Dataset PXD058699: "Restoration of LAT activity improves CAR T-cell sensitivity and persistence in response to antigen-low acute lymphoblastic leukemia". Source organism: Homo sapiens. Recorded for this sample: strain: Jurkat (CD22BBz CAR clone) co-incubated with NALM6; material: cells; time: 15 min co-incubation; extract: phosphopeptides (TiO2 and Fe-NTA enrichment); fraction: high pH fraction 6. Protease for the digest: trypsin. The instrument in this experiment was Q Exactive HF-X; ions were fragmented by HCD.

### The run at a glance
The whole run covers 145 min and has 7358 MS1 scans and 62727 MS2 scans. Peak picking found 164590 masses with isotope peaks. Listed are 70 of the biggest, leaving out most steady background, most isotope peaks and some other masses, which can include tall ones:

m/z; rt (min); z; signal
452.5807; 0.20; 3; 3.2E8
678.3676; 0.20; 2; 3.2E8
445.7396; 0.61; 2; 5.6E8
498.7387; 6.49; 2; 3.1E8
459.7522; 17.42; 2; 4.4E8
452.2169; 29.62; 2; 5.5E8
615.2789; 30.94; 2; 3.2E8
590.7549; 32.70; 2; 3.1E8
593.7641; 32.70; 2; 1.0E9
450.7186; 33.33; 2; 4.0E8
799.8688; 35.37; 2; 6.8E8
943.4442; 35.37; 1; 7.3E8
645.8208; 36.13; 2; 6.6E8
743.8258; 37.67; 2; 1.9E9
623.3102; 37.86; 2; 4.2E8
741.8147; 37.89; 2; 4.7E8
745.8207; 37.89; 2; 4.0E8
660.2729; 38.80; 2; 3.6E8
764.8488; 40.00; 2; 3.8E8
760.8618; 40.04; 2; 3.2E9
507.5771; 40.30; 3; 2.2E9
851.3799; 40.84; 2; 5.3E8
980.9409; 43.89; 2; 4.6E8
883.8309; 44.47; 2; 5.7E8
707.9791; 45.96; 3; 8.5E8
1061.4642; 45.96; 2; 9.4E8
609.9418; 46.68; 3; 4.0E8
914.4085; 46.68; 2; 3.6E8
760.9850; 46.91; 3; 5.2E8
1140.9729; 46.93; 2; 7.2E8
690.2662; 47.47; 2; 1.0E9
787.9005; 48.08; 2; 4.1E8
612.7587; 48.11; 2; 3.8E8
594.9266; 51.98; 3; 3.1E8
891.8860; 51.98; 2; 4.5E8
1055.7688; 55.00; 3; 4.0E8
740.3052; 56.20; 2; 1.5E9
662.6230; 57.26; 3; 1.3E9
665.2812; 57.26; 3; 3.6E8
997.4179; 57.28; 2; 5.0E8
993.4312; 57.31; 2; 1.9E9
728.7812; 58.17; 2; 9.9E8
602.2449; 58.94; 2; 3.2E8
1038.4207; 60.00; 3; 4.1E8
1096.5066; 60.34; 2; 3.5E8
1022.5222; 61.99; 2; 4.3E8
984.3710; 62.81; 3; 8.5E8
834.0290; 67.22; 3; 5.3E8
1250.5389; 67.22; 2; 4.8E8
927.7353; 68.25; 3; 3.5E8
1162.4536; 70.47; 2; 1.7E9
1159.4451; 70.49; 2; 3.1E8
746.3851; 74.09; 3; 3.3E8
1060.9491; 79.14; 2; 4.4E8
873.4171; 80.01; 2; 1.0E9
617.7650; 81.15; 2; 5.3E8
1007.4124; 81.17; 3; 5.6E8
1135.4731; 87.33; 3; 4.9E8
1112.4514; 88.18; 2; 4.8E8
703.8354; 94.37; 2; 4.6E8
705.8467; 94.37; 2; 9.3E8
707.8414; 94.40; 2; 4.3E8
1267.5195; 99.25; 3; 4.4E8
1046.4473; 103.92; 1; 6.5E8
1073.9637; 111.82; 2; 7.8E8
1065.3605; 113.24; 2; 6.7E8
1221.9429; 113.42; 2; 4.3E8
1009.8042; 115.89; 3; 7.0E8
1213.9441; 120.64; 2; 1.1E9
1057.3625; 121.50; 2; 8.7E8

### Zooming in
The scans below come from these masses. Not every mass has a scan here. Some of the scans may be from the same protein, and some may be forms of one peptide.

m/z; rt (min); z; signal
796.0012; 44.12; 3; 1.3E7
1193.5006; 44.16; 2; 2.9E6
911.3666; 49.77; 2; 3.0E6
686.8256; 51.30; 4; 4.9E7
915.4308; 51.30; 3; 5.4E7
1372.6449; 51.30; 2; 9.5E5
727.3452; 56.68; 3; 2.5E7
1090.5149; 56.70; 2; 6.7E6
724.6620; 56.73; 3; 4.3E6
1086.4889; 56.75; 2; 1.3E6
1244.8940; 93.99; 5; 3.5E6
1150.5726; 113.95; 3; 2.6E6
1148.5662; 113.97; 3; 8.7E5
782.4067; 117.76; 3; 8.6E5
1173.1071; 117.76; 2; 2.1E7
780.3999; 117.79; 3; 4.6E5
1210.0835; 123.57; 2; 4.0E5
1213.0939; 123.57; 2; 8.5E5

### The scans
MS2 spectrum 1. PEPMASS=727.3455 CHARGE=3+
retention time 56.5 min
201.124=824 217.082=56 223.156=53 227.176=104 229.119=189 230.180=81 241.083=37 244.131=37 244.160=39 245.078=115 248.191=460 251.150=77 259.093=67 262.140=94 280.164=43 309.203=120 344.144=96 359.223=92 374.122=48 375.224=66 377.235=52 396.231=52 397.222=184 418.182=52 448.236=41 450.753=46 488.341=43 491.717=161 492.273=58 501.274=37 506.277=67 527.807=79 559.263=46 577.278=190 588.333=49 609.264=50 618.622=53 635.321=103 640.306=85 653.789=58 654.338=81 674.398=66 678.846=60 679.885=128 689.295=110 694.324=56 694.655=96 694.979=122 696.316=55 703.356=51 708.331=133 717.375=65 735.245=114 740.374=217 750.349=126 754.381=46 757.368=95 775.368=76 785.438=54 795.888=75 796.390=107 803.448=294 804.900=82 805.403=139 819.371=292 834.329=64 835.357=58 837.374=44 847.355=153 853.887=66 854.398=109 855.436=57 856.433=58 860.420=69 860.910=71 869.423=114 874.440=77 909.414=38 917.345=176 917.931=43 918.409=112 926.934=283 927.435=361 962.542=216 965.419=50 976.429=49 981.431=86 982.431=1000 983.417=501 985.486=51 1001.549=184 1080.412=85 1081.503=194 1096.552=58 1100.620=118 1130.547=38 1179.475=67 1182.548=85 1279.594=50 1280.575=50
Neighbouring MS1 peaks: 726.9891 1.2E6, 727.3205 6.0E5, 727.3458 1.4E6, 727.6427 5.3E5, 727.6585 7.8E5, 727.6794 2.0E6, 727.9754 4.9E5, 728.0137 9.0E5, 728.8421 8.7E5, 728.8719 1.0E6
Ions assigned: 227.176: b2 | 230.180: y2-H2O | 248.191: y2 | 359.223: y3-H2O | 374.122: internal DEE | 377.235: y3 | 448.236: internal K[Label:2H(4)]EGE | 450.753: b8++ | 488.341: b4 | 491.717: y8-H3PO4++ | 492.273: b9-H2O++ | 501.274: b9++ | 506.277: y4 | 635.321: y5 | 640.306: y11-H3PO4++ | 674.398: b6 | 689.295: y11++ | 750.349: y6 | 785.438: b7-H2O | 803.448: b7 | 819.371: y7-H3PO4 | 917.345: y7 | 917.931: b16-H3PO4++ | 982.431: y8-H3PO4 | 1001.549: b9 | 1080.412: y8 | 1081.503: y9-H3PO4 | 1100.620: b10 | 1179.475: y9 | 1182.548: y10-H3PO4 | 1279.594: y11-H3PO4
Peptide candidates:
1) LLK[Label:2H(4)]EGEEPTVYS[Phospho]DEEEPK[Label:2H(4)], probability 0.99

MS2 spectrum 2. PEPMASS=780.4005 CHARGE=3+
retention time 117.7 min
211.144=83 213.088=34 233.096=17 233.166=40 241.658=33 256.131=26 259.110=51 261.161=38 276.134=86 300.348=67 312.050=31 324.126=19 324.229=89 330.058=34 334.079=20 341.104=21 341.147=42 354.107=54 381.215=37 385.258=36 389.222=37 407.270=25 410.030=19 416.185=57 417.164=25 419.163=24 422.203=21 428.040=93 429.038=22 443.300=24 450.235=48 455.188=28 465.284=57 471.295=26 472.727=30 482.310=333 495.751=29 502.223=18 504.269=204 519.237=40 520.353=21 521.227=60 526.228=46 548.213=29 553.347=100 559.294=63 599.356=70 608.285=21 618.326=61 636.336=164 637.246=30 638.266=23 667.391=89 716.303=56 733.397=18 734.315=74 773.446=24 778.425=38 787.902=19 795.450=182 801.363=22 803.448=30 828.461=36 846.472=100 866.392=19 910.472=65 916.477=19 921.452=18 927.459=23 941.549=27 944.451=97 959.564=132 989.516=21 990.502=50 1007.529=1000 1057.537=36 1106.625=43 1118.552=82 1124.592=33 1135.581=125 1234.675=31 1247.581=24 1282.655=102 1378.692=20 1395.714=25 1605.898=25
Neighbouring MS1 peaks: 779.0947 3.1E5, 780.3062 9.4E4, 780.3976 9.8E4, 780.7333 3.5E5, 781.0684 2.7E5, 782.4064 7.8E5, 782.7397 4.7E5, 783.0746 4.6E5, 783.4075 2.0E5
Ions assigned: 211.144: internal PL | 213.088: internal PD | 233.166: internal LF-CO | 241.658: y4++ | 256.131: b3-H3PO4 | 261.161: internal LF | 276.134: internal FQ | 324.229: internal PLL | 341.147: internal QPD | 354.107: b3 | 381.215: internal PSPV | 385.258: y3 | 389.222: internal LFQ | 407.270: internal PVPL | 455.188: internal PDQN | 465.284: y4-NH3 | 471.295: internal PLLF | 482.310: y4 | 495.751: y9-NH3++ | 504.269: y9++ | 520.353: internal PVPLL | 526.228: internal PDQNA | 553.347: y5 | 559.294: y10-H2O++ | 599.356: internal PLLFQ | 636.336: b7-H3PO4 | 667.391: y6 | 716.303: b7-H2O | 733.397: b8-H3PO4 | 734.315: b7 | 778.425: y7-NH3 | 795.450: y7 | 803.448: y14++ | 846.472: b9-H3PO4 | 910.472: y8 | 944.451: b9 | 959.564: b10-H3PO4 | 989.516: y9-H2O | 990.502: y9-NH3 | 1007.529: y9 | 1057.537: b10 | 1106.625: b11-H3PO4 | 1118.552: y10-NH3 | 1135.581: y10 | 1234.675: b12-H3PO4 | 1282.655: y11
Peptide candidates:
1) SVS[Phospho]PSPVPLLFQPDQNAPPIR, probability 0.60
2) S[Phospho]VSPSPVPLLFQPDQNAPPIR, probability 0.35
3) SVSPS[Phospho]PVPLLFQPDQNAPPIR, probability 0.05

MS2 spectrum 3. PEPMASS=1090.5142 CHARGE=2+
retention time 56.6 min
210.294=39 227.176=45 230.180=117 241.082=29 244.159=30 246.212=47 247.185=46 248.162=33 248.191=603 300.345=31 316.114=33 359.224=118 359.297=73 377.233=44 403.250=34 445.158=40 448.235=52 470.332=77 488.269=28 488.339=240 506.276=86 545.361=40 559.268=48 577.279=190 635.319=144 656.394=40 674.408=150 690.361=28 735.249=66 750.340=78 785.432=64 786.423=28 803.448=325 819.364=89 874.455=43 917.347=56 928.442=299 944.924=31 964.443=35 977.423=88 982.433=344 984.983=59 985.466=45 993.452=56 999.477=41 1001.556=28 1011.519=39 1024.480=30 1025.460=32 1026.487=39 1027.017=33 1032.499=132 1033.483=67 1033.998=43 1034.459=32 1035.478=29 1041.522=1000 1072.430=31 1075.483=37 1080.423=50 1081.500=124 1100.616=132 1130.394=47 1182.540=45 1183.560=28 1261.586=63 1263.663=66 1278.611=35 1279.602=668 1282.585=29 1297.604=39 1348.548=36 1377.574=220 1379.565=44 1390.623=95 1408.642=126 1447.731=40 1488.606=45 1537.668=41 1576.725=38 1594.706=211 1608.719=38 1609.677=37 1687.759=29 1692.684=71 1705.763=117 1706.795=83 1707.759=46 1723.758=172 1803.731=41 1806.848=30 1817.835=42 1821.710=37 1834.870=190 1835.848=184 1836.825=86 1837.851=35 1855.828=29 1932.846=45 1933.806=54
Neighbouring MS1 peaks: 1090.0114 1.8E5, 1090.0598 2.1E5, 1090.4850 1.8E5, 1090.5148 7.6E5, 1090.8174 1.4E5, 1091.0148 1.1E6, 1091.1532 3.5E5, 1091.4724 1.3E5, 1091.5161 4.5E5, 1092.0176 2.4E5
Same neutral mass as scan 1, at another charge and at about the same time. The peaks in common include that scan's b10, y2, y3, y4, y5, y6, y7 and y8.
Ions assigned: 227.176: b2 | 230.180: y2-H2O | 246.212: internal LK[Label:2H(4)] | 248.191: y2 | 316.114: internal EGE | 359.224: y3-H2O | 359.297: b3 | 377.233: y3 | 445.158: internal EGEE | 448.235: internal K[Label:2H(4)]EGE | 470.332: b4-H2O | 488.269: y4-H2O | 488.339: b4 | 506.276: y4 | 545.361: b5 | 635.319: y5 | 656.394: b6-H2O | 674.408: b6 | 750.340: y6 | 785.432: b7-H2O | 786.423: b7-NH3 | 803.448: b7 | 819.364: y7-H3PO4 | 917.347: y7 | 928.442: y16-H3PO4++ | 977.423: y16++ | 982.433: y8-H3PO4 | 984.983: y17-H3PO4++ | 1001.556: b9 | 1025.460: y17-NH3++ | 1041.522: precursor-H3PO4++ | 1080.423: y8 | 1081.500: precursor-H2O++ | 1100.616: b10 | 1182.540: y10-H3PO4 | 1263.663: b11 | 1279.602: y11-H3PO4 | 1377.574: y11 | 1408.642: y12-H3PO4 | 1447.731: b13-H3PO4 | 1488.606: y12-H2O | 1537.668: y13-H3PO4 | 1594.706: y14-H3PO4 | 1692.684: y14 | 1723.758: y15-H3PO4 | 1803.731: y15-H2O | 1821.710: y15 | 1834.870: b16-H3PO4 | 1932.846: b16
Peptide candidates:
1) LLK[Label:2H(4)]EGEEPTVYS[Phospho]DEEEPK[Label:2H(4)], probability 0.99

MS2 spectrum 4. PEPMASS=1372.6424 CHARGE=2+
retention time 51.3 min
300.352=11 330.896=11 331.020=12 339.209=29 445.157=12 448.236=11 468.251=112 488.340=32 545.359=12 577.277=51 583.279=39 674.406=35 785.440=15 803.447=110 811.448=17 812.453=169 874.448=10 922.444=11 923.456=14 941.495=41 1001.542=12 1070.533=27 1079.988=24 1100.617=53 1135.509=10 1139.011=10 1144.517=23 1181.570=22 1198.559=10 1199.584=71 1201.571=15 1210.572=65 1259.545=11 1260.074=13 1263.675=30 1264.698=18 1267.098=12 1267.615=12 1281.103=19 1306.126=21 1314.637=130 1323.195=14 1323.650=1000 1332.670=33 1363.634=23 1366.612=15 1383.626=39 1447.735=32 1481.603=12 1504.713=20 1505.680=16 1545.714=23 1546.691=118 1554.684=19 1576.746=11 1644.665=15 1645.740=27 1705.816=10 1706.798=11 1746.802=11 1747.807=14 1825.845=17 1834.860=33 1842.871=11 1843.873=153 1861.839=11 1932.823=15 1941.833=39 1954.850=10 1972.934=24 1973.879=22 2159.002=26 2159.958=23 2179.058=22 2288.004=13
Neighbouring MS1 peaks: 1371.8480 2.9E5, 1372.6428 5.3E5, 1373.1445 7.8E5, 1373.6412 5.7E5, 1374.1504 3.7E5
Against scan 1, this peptide measures about 564.26 Da heavier. Recurring here: that scan's b4, b6, b7, b9 and b10. Moved by the same mass: that scan's y2 to 812.453 (y7 here), y3 to 941.495 (y8 here), y4 to 1070.533 (y9 here), y5 to 1199.584 (y10 here), y7 to 1481.603 (y12 here).
Ions assigned: 339.209: y3 | 445.157: internal EGEE | 448.236: internal K[Label:2H(4)]EGE | 468.251: y4 | 488.340: b4 | 545.359: b5 | 583.279: y5 | 674.406: b6 | 785.440: b7-H2O | 803.447: b7 | 812.453: y7 | 922.444: y16-H3PO4++ | 941.495: y8 | 1001.542: b9 | 1070.533: y9 | 1079.988: y19-H3PO4++ | 1100.617: b10 | 1139.011: b19++ | 1144.517: y20-H3PO4++ | 1181.570: y10-H2O | 1199.584: y10 | 1210.572: y21-H3PO4++ | 1259.545: y21++ | 1263.675: b11 | 1267.098: y22-H3PO4++ | 1323.650: precursor-H3PO4++ | 1363.634: precursor-H2O++ | 1383.626: y12-H3PO4 | 1447.735: b13-H3PO4 | 1481.603: y12 | 1545.714: b13 | 1546.691: y13-H3PO4 | 1576.746: b14-H3PO4 | 1644.665: y13 | 1645.740: y14-H3PO4 | 1705.816: b15-H3PO4 | 1746.802: y15-H3PO4 | 1747.807: y15-H3PO4 isotope | 1834.860: b16-H3PO4 | 1843.873: y16-H3PO4 | 1932.823: b16 | 1941.833: y16 | 1972.934: y17-H3PO4 | 2159.002: y19-H3PO4 | 2179.058: b19-H3PO4 | 2288.004: y20-H3PO4
Peptide candidates:
1) LLK[Label:2H(4)]EGEEPTVYS[Phospho]DEEEPK[Label:2H(4)]DESAR[Label:13C(6)], probability 0.99

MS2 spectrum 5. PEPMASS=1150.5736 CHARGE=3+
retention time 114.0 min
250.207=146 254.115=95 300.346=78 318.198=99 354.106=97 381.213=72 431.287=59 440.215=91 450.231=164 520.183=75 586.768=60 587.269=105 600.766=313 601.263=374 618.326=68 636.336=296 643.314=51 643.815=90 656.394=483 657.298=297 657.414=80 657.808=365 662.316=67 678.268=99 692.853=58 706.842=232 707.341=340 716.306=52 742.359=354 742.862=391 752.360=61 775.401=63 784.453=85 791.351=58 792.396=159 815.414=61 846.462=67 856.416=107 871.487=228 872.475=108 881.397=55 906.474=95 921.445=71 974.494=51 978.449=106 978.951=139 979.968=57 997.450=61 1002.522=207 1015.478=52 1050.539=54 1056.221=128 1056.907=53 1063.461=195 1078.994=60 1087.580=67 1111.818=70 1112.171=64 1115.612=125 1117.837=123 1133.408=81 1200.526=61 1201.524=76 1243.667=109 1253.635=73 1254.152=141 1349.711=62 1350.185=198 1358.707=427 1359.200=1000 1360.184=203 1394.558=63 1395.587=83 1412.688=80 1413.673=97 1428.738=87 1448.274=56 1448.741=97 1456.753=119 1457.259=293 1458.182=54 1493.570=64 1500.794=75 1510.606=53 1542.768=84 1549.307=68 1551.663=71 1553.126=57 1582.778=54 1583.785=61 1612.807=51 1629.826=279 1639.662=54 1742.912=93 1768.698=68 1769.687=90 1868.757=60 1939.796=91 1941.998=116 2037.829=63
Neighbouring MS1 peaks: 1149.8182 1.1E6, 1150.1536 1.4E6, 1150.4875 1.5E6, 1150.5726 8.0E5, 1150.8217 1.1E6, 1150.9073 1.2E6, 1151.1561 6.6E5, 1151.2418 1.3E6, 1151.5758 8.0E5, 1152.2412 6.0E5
Ions assigned: 318.198: y2 | 354.106: b3 | 381.213: internal PSPV | 431.287: y3 | 440.215: b5-H3PO4 | 520.183: b5-H2O | 636.336: b7-H3PO4 | 656.394: y5 | 662.316: internal PLSSNY | 716.306: b7-H2O | 784.453: y6 | 815.414: y14++ | 846.462: b9-H3PO4 | 871.487: y7 | 1002.522: y8 | 1115.612: y9 | 1243.667: y10 | 1253.635: y22++ | 1349.711: y24-H2O++ | 1350.185: y24-NH3++ | 1358.707: y24++ | 1359.200: y24++ isotope | 1428.738: y12 | 1456.753: y26++ | 1457.259: y26++ isotope | 1542.768: y13 | 1612.807: y14-NH3 | 1629.826: y14 | 1742.912: y15 | 1941.998: y17
Peptide candidates:
1) SVS[Phospho]PSPVPLSSNYIAQISNGQQLMSQPQLHR[Label:13C(6)], probability 0.60
2) S[Phospho]VSPSPVPLSSNYIAQISNGQQLMSQPQLHR[Label:13C(6)], probability 0.30
3) SVSPS[Phospho]PVPLSSNYIAQISNGQQLMSQPQLHR[Label:13C(6)], probability 0.10

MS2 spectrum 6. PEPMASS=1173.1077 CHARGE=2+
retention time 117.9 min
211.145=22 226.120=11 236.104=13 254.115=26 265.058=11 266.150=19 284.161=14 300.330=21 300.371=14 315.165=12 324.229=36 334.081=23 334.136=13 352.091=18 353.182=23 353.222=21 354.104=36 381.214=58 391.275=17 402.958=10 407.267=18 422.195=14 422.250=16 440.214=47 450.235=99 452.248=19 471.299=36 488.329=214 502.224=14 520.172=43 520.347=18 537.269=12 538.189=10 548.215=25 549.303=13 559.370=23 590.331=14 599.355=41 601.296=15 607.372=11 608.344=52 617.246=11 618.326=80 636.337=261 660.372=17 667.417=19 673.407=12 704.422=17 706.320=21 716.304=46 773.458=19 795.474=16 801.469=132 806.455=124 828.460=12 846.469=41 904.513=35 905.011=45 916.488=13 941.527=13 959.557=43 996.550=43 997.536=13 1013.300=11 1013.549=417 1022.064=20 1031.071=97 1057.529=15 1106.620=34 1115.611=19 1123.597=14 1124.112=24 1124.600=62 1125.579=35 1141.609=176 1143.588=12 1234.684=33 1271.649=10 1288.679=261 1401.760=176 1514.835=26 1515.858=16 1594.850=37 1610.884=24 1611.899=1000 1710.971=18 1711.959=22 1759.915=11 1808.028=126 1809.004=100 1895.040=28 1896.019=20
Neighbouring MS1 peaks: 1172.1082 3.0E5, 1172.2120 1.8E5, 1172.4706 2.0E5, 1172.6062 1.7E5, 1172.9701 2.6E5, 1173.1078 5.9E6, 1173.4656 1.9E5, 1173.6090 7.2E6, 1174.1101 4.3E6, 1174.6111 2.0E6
Ions assigned: 211.145: internal PL | 226.120: internal QP | 265.058: internal S[Phospho]P | 266.150: internal APP | 284.161: internal SPV | 324.229: internal PLL | 334.081: internal S[Phospho]PS-H2O | 352.091: internal S[Phospho]PS | 353.182: b4-H3PO4 | 354.104: b3 | 381.214: internal PSPV | 391.275: y3 | 407.267: internal PVPL | 440.214: b5-H3PO4 | 471.299: y4-NH3 | 488.329: y4 | 520.172: b5-H2O | 520.347: internal PVPLL | 537.269: b6-H3PO4 | 538.189: b5 | 559.370: y5 | 599.355: internal PLLFQ | 636.337: b7-H3PO4 | 667.417: internal PVPLLF | 673.407: y6 | 716.304: b7-H2O | 801.469: y7 | 806.455: y14++ | 846.469: b9-H3PO4 | 904.513: y16++ | 905.011: y16++ isotope | 916.488: y8 | 959.557: b10-H3PO4 | 996.550: y18++ | 1013.549: y9 | 1031.071: y19-H3PO4++ | 1057.529: b10 | 1106.620: b11-H3PO4 | 1123.597: y10-H2O | 1124.112: precursor-H3PO4++ | 1124.600: y10-NH3 | 1141.609: y10 | 1234.684: b12-H3PO4 | 1271.649: y11-NH3 | 1288.679: y11 | 1401.760: y12 | 1514.835: y13 | 1594.850: y14-NH3 | 1611.899: y14 | 1710.971: y15 | 1759.915: b17-H3PO4 | 1808.028: y16 | 1895.040: y17
Peptide candidates:
1) SVS[Phospho]PSPVPLLFQPDQNAPPIR[Label:13C(6)], probability 0.95

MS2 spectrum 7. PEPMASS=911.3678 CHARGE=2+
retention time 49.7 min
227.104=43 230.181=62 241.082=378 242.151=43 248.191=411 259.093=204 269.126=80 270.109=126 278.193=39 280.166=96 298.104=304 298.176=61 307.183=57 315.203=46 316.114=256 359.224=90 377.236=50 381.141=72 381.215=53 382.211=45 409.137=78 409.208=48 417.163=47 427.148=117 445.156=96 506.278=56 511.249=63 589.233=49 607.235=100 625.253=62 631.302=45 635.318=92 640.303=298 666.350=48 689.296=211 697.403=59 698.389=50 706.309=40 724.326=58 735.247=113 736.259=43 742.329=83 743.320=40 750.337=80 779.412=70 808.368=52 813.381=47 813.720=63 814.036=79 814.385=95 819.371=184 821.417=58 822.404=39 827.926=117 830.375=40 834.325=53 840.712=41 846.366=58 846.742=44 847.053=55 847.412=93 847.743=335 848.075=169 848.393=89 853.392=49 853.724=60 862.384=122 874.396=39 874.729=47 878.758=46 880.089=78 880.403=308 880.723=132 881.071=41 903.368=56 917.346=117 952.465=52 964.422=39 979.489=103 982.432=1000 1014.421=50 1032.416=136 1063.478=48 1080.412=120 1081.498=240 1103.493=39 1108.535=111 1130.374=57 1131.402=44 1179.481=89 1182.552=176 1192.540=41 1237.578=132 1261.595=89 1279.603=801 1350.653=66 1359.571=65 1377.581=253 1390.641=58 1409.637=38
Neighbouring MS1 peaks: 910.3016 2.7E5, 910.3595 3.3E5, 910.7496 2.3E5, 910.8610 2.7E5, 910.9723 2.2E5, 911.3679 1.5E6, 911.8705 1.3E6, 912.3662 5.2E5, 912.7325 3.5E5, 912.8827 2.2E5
Compared with scan 3, the neutral mass is about 358.29 Da lighter. Shared peaks include that scan's y2, y3, y4, y5, y7, y8 and y11. Moved by the same mass: scan 3's b6 to 316.114 (b3 here), b7 to 445.156 (b4 here), b10 to 742.329 (b7 here).
Ions assigned: 227.104: internal EP | 230.181: y2-H2O | 241.082: internal EE-H2O | 248.191: y2 | 259.093: internal EE | 280.166: internal PTV-H2O | 298.104: b3-H2O | 298.176: internal PTV | 316.114: b3 | 359.224: y3-H2O | 377.236: y3 | 417.163: a4 | 427.148: b4-H2O | 445.156: b4 | 506.278: y4 | 625.253: b6-H2O | 635.318: y5 | 640.303: y11-H3PO4++ | 689.296: y11++ | 724.326: b7-H2O | 742.329: b7 | 819.371: y7-H3PO4 | 862.384: precursor-H3PO4++ | 917.346: y7 | 982.432: y8-H3PO4 | 1080.412: y8 | 1081.498: y9-H3PO4 | 1179.481: y9 | 1182.552: y10-H3PO4 | 1279.603: y11-H3PO4 | 1359.571: y11-H2O | 1377.581: y11
Peptide candidates:
1) EGEEPTVYS[Phospho]DEEEPK[Label:2H(4)], probability 0.90
2) EEGEPTVYS[Phospho]DEEEPK[Label:2H(4)], probability 0.05

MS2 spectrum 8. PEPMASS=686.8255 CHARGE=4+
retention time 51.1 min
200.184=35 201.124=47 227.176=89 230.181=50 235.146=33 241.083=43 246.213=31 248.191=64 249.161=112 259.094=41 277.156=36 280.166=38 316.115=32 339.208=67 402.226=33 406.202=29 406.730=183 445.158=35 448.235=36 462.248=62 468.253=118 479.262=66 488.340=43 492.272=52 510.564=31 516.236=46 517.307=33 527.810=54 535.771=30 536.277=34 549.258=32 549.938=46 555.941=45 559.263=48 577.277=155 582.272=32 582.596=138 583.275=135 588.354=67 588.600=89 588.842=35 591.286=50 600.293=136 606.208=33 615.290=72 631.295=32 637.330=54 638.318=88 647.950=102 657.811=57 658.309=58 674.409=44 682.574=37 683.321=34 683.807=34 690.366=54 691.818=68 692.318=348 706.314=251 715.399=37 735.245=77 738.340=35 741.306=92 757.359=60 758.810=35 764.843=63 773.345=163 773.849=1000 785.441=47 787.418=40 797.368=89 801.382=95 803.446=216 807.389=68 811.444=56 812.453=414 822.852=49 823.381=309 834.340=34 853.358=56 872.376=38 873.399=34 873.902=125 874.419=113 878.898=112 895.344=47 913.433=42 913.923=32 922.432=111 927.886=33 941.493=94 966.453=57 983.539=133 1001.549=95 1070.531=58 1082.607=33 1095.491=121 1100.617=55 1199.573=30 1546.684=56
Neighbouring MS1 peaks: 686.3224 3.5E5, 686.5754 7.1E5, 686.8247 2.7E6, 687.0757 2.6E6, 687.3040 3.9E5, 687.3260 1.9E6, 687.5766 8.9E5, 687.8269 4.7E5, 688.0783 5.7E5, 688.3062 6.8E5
The same neutral mass as scan 4, in a different charge state and at about the same time. Recurring here: that scan's b10, y3, y4, y5, y7, y8, y9 and y10.
Ions assigned: 201.124: internal TV | 227.176: b2 | 230.181: internal PK[Label:2H(4)] | 235.146: y2-NH3 | 241.083: internal EE-H2O | 246.213: internal LK[Label:2H(4)] | 259.094: internal EE | 316.115: internal EGE | 339.208: y3 | 402.226: b7++ | 406.730: y7++ | 445.158: internal EGEE | 448.235: internal K[Label:2H(4)]EGE | 462.248: y8-H2O++ | 468.253: y4 | 488.340: b4 | 492.272: b9-H2O++ | 535.771: y9++ | 536.277: y9++ isotope | 583.275: y5 | 591.286: y10-H2O++ | 600.293: y10++ | 647.950: y16+++ | 657.811: y11++ | 658.309: y11++ isotope | 674.409: b6 | 682.574: precursor-NH3++++ | 692.318: y12-H3PO4++ | 715.399: y6 | 741.306: y12++ | 764.843: b13-NH3++ | 773.345: b13++ | 773.849: y13-H3PO4++ | 785.441: b7-H2O | 803.446: b7 | 812.453: y7 | 823.381: y14-H3PO4++ | 872.376: y14++ | 873.902: y15-H3PO4++ | 922.432: y16-H3PO4++ | 941.493: y8 | 966.453: b17-H3PO4++ | 983.539: b9-H2O | 1001.549: b9 | 1070.531: y9 | 1082.607: b10-H2O | 1100.617: b10 | 1199.573: y10 | 1546.684: y13-H3PO4
Peptide candidates:
1) LLK[Label:2H(4)]EGEEPTVYS[Phospho]DEEEPK[Label:2H(4)]DESAR[Label:13C(6)], probability 0.99

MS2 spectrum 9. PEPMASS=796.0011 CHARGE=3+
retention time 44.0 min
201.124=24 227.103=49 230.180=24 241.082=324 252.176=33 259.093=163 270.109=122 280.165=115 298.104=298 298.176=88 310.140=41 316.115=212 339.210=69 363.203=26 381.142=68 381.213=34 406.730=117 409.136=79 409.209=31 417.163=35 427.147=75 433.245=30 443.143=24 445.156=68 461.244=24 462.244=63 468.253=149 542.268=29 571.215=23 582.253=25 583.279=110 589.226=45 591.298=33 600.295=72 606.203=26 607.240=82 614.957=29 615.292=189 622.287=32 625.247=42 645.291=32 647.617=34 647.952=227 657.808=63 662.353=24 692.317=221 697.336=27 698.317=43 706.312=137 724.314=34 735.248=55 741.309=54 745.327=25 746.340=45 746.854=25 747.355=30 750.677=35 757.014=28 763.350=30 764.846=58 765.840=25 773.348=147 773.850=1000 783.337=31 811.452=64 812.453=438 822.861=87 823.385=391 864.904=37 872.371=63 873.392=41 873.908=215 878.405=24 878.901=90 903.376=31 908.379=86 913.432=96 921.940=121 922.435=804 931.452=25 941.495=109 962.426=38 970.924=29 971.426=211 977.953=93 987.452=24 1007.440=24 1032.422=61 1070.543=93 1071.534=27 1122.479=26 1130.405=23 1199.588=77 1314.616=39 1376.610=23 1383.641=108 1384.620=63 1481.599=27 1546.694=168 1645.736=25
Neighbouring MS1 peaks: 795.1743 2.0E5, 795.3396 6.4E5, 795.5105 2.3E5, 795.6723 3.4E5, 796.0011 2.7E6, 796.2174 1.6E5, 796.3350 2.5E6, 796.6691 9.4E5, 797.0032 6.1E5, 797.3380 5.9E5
Relative to scan 4, this peptide measures about 358.29 Da lighter. Shared peaks include that scan's y3, y4, y5, y7, y8, y9, y10 and y12. Moved by the same mass: that scan's b6 to 316.115 (b3 here), b7 to 445.156 (b4 here).
Ions assigned: 201.124: internal TV | 227.103: internal EP | 230.180: internal PK[Label:2H(4)] | 241.082: internal EE-H2O | 252.176: y2 | 259.093: internal EE | 280.165: internal PTV-H2O | 298.104: b3-H2O | 298.176: internal PTV | 316.115: b3 | 339.210: y3 | 406.730: y7++ | 417.163: a4 | 427.147: b4-H2O | 445.156: b4 | 461.244: internal PTVY | 462.244: y8-H2O++ | 468.253: y4 | 583.279: y5 | 600.295: y10++ | 625.247: b6-H2O | 657.808: y11++ | 692.317: y12-H3PO4++ | 724.314: b7-H2O | 741.309: y12++ | 763.350: precursor-H3PO4+++ | 773.850: y13-H3PO4++ | 812.453: y7 | 823.385: y14-H3PO4++ | 872.371: y14++ | 873.908: y15-H3PO4++ | 922.435: y16-H3PO4++ | 941.495: y8 | 962.426: y16-H2O++ | 971.426: y16++ | 1070.543: y9 | 1199.588: y10 | 1314.616: y11 | 1383.641: y12-H3PO4 | 1481.599: y12 | 1546.694: y13-H3PO4
Peptide candidates:
1) EGEEPTVYS[Phospho]DEEEPK[Label:2H(4)]DESAR[Label:13C(6)], probability 0.98

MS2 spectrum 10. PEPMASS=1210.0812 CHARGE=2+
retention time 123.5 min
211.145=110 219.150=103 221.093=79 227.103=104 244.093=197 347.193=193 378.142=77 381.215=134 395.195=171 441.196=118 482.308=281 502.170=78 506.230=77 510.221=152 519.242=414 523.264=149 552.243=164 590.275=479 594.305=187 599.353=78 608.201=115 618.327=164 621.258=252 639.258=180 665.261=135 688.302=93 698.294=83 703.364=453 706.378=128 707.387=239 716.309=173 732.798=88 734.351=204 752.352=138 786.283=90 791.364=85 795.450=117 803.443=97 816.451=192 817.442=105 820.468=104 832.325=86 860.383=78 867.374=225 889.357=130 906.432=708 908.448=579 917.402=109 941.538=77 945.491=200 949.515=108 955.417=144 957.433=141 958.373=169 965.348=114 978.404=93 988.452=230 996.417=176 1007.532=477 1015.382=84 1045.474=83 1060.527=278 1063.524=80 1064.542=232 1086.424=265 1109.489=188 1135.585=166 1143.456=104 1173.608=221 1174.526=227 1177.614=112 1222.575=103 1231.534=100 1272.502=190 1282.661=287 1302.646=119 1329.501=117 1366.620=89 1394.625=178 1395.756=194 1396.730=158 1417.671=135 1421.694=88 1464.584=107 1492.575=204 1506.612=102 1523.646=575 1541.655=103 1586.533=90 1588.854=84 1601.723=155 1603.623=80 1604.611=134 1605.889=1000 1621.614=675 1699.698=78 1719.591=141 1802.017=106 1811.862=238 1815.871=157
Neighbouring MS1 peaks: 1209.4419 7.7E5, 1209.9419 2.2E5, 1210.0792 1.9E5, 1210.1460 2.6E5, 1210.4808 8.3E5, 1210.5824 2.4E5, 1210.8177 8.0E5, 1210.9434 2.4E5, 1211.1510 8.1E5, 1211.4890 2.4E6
Ions assigned: 482.308: y4 | 716.309: b7-H3PO4 | 795.450: y7 | 803.443: y14++ | 1007.532: y9 | 1135.585: y10 | 1282.661: y11 | 1394.625: b12-H2O | 1395.756: y12 | 1588.854: y14-NH3 | 1605.889: y14 | 1802.017: y16
Peptide candidates:
1) S[Phospho]VS[Phospho]PSPVPLLFQPDQNAPPIR, probability 0.40
2) S[Phospho]VSPS[Phospho]PVPLLFQPDQNAPPIR, probability 0.35
3) SVS[Phospho]PS[Phospho]PVPLLFQPDQNAPPIR, probability 0.10

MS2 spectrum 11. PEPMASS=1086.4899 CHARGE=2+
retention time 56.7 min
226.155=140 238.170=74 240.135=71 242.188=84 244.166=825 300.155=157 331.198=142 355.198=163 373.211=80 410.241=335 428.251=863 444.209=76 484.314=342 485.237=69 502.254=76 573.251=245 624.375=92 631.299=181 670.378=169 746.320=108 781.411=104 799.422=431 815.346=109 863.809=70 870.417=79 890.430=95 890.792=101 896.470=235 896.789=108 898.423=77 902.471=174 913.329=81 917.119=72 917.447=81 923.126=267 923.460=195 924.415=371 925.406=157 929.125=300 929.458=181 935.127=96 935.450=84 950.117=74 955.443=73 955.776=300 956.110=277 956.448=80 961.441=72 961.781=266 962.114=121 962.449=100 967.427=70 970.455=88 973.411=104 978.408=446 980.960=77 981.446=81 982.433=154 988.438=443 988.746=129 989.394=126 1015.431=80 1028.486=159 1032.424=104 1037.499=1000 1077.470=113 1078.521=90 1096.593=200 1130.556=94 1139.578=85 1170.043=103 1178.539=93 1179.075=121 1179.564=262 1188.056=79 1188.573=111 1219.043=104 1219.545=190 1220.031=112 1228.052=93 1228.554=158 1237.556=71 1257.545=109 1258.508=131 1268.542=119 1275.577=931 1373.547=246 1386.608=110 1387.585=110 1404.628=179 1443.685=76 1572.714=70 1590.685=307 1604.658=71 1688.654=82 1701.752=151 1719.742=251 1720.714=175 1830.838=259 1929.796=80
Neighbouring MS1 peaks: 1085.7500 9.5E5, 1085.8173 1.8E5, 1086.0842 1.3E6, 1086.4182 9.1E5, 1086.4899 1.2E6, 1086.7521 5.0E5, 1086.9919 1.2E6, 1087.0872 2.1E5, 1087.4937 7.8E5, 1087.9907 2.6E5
Ions assigned: 226.155: y2-H2O | 242.188: internal LK | 244.166: y2 | 355.198: y3-H2O | 373.211: y3 | 428.251: internal LKEG | 444.209: internal KEGE | 484.314: b4 | 502.254: y4 | 631.299: y5 | 670.378: b6 | 746.320: y6 | 781.411: b7-H2O | 799.422: b7 | 815.346: y7-H3PO4 | 896.470: b8 | 913.329: y7 | 924.415: y16-H3PO4++ | 973.411: y16++ | 978.408: y8-H3PO4 | 980.960: y17-H3PO4++ | 1037.499: precursor-H3PO4++ | 1077.470: precursor-H2O++ | 1096.593: b10 | 1178.539: y10-H3PO4 | 1258.508: y10-H2O | 1275.577: y11-H3PO4 | 1373.547: y11 | 1404.628: y12-H3PO4 | 1443.685: b13-H3PO4 | 1572.714: b14-H3PO4 | 1590.685: y14-H3PO4 | 1688.654: y14 | 1701.752: b15-H3PO4 | 1719.742: y15-H3PO4 | 1830.838: b16-H3PO4
Peptide candidates:
1) LLKEGEEPTVYS[Phospho]DEEEPK, probability 0.99

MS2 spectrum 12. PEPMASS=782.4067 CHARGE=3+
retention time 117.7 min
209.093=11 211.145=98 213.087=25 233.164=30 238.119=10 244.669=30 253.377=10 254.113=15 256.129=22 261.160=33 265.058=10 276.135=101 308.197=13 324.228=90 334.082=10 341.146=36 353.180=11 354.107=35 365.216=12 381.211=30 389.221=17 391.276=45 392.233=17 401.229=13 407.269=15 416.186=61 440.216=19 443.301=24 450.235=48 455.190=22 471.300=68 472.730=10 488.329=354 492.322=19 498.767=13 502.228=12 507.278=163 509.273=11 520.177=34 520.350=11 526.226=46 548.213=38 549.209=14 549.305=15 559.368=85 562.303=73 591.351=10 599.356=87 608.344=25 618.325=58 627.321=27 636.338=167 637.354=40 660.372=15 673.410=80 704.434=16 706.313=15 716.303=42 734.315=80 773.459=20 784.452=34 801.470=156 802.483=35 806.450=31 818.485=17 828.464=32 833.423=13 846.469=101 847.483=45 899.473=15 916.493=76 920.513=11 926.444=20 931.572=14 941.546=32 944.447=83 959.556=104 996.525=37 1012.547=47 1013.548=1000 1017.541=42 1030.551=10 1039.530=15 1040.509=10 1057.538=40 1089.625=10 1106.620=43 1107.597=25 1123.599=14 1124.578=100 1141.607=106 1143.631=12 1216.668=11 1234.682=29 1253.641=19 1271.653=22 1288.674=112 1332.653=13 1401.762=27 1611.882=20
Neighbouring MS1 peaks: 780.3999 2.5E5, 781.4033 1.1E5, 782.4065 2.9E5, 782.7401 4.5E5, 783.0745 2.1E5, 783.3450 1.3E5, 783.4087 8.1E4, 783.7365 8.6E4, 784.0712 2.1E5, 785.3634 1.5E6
Same neutral mass as scan 6, in a different charge state and at about the same time. Recurring here: scan 6's y7, y8, y9, y10, y11, y12, y14 and y14++.
Ions assigned: 211.145: internal PL | 213.087: internal PD | 233.164: internal LF-CO | 244.669: y4++ | 256.129: b3-H3PO4 | 261.160: internal LF | 265.058: internal S[Phospho]P | 276.135: internal FQ | 308.197: internal PPI | 324.228: internal PLL | 341.146: internal QPD | 353.180: b4-H3PO4 | 354.107: b3 | 381.211: internal PSPV | 389.221: internal LFQ | 391.276: y3 | 407.269: internal PVPL | 440.216: b5-H3PO4 | 450.235: y8-NH3++ | 455.190: internal PDQN | 471.300: y4-NH3 | 488.329: y4 | 498.767: y9-NH3++ | 507.278: y9++ | 520.177: b5-H2O | 520.350: internal PVPLL | 526.226: internal PDQNA | 559.368: y5 | 562.303: y10-H2O++ | 591.351: internal PSPVPL | 599.356: internal PLLFQ | 636.338: b7-H3PO4 | 673.410: y6 | 716.303: b7-H2O | 734.315: b7 | 801.470: y7 | 806.450: y14++ | 846.469: b9-H3PO4 | 899.473: y8-NH3 | 916.493: y8 | 926.444: b9-H2O | 944.447: b9 | 959.556: b10-H3PO4 | 996.525: y9-NH3 | 1013.548: y9 | 1039.530: b10-H2O | 1057.538: b10 | 1106.620: b11-H3PO4 | 1123.599: y10-H2O | 1124.578: y10-NH3 | 1141.607: y10 | 1234.682: b12-H3PO4 | 1271.653: y11-NH3 | 1288.674: y11 | 1332.653: b12 | 1401.762: y12 | 1611.882: y14
Peptide candidates:
1) SVS[Phospho]PSPVPLLFQPDQNAPPIR[Label:13C(6)], probability 0.60
2) S[Phospho]VSPSPVPLLFQPDQNAPPIR[Label:13C(6)], probability 0.35

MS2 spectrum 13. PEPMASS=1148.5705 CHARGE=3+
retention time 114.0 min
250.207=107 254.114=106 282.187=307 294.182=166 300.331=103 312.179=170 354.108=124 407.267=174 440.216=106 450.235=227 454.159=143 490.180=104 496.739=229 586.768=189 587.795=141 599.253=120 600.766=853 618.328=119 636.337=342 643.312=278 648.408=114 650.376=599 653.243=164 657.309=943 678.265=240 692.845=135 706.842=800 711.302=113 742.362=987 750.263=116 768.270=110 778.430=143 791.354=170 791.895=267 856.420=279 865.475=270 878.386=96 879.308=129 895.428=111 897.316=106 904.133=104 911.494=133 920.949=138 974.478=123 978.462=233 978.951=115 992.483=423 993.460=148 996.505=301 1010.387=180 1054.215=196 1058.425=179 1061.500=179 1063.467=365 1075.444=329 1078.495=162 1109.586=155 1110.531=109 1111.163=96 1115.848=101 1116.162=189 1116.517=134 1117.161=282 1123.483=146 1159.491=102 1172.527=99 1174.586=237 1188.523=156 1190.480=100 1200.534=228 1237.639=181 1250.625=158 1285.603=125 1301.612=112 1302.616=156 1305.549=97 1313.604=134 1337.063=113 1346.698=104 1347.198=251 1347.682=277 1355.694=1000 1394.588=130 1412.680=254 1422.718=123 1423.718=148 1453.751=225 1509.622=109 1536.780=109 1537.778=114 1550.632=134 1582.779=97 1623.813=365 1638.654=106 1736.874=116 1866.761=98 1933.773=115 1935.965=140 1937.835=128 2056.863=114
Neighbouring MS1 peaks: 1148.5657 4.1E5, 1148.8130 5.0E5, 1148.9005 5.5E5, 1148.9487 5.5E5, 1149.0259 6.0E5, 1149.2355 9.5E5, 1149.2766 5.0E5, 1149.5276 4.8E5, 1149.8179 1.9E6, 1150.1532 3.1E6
Ions assigned: 294.182: internal PVP | 312.179: y2 | 354.108: b3 | 407.267: internal PVPL | 440.216: b5-H3PO4 | 636.337: b7-H3PO4 | 650.376: y5 | 778.430: y6 | 865.475: y7 | 996.505: y8 | 1109.586: y9 | 1237.639: y10 | 1250.625: y22++ | 1346.698: y24-H2O++ | 1347.198: y24-NH3++ | 1347.682: y11-H2O | 1355.694: y24++ | 1422.718: y12 | 1423.718: y12 isotope | 1453.751: y26++ | 1536.780: y13 | 1537.778: y13 isotope | 1623.813: y14 | 1736.874: y15 | 1935.965: y17
Peptide candidates:
1) SVS[Phospho]PSPVPLSSNYIAQISNGQQLMSQPQLHR, probability 0.50
2) S[Phospho]VSPSPVPLSSNYIAQISNGQQLMSQPQLHR, probability 0.35
3) SVSPS[Phospho]PVPLSSNYIAQISNGQQLMSQPQLHR, probability 0.10

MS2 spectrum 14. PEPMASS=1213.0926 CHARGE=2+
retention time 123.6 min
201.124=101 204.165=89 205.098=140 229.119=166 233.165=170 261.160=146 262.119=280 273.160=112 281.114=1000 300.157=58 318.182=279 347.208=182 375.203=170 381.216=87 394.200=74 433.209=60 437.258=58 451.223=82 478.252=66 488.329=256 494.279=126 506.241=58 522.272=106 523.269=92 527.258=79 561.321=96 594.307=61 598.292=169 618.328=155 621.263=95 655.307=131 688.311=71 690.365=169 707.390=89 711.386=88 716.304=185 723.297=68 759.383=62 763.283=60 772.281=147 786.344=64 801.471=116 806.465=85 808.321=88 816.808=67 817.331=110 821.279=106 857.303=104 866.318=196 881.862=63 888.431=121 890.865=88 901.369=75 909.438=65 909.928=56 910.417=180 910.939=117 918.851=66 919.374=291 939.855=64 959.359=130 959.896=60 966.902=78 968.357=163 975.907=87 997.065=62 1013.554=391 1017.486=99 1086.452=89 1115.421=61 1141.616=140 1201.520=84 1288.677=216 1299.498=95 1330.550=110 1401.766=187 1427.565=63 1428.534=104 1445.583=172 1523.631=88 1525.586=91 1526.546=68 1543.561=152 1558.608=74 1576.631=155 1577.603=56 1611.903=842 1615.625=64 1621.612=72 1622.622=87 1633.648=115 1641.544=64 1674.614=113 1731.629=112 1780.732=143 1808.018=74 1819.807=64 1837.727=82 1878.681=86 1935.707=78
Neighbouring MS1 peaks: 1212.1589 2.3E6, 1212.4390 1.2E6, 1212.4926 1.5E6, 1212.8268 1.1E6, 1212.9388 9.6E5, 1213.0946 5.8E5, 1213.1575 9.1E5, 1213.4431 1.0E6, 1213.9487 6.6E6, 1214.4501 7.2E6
Ions assigned: 488.329: y4 | 716.304: b7-H3PO4 | 801.471: y7 | 806.465: y14++ | 1013.554: y9 | 1141.616: y10 | 1288.677: y11 | 1401.766: y12 | 1611.903: y14 | 1808.018: y16
Peptide candidates:
1) S[Phospho]VS[Phospho]PSPVPLLFQPDQNAPPIR[Label:13C(6)], probability 0.45
2) S[Phospho]VSPS[Phospho]PVPLLFQPDQNAPPIR[Label:13C(6)], probability 0.25
3) SVS[Phospho]PS[Phospho]PVPLLFQPDQNAPPIR[Label:13C(6)], probability 0.15

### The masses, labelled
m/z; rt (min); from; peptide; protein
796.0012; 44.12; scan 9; EGEEPTVYS[Phospho]DEEEPK[Label:2H(4)]DESAR[Label:13C(6)]; PGRMC1
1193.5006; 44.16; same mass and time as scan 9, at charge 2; EGEEPTVYS[Phospho]DEEEPK[Label:2H(4)]DESAR[Label:13C(6)]; PGRMC1
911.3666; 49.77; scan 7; EGEEPTVYS[Phospho]DEEEPK[Label:2H(4)]; PGRMC1
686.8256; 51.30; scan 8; LLK[Label:2H(4)]EGEEPTVYS[Phospho]DEEEPK[Label:2H(4)]DESAR[Label:13C(6)]; PGRMC1
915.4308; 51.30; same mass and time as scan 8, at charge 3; LLK[Label:2H(4)]EGEEPTVYS[Phospho]DEEEPK[Label:2H(4)]DESAR[Label:13C(6)]; PGRMC1
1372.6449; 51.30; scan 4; LLK[Label:2H(4)]EGEEPTVYS[Phospho]DEEEPK[Label:2H(4)]DESAR[Label:13C(6)]; PGRMC1
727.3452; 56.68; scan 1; LLK[Label:2H(4)]EGEEPTVYS[Phospho]DEEEPK[Label:2H(4)]; PGRMC1
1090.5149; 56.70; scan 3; LLK[Label:2H(4)]EGEEPTVYS[Phospho]DEEEPK[Label:2H(4)]; PGRMC1
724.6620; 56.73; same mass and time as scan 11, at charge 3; LLKEGEEPTVYS[Phospho]DEEEPK; PGRMC1
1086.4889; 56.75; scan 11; LLKEGEEPTVYS[Phospho]DEEEPK; PGRMC1
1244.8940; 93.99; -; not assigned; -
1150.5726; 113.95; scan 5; SVS[Phospho]PSPVPLSSNYIAQISNGQQLMSQPQLHR[Label:13C(6)] (site uncertain); KIF23
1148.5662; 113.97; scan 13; SVS[Phospho]PSPVPLSSNYIAQISNGQQLMSQPQLHR (site uncertain); KIF23
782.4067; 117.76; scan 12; SVS[Phospho]PSPVPLLFQPDQNAPPIR[Label:13C(6)] (site uncertain); a variant or close relative of KIF23
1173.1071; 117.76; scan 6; SVS[Phospho]PSPVPLLFQPDQNAPPIR[Label:13C(6)]; a variant or close relative of KIF23
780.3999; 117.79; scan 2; SVS[Phospho]PSPVPLLFQPDQNAPPIR (site uncertain); a variant or close relative of KIF23
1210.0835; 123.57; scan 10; S[Phospho]VS[Phospho]PSPVPLLFQPDQNAPPIR (site uncertain); a variant or close relative of KIF23
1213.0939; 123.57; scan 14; S[Phospho]VS[Phospho]PSPVPLLFQPDQNAPPIR[Label:13C(6)] (site uncertain); a variant or close relative of KIF23

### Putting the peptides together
- Scans 1, 3, 4, 7, 8, 9 and 11: 4 peptides of Membrane-associated progesterone receptor component 1 (PGRMC1, O00264). These scans cover residues 170-192 of its 195 residues.
- Scans 2, 5, 6, 10, 12, 13 and 14: 2 peptides of Kinesin-like protein KIF23 (KIF23, Q02241) or of its close relatives.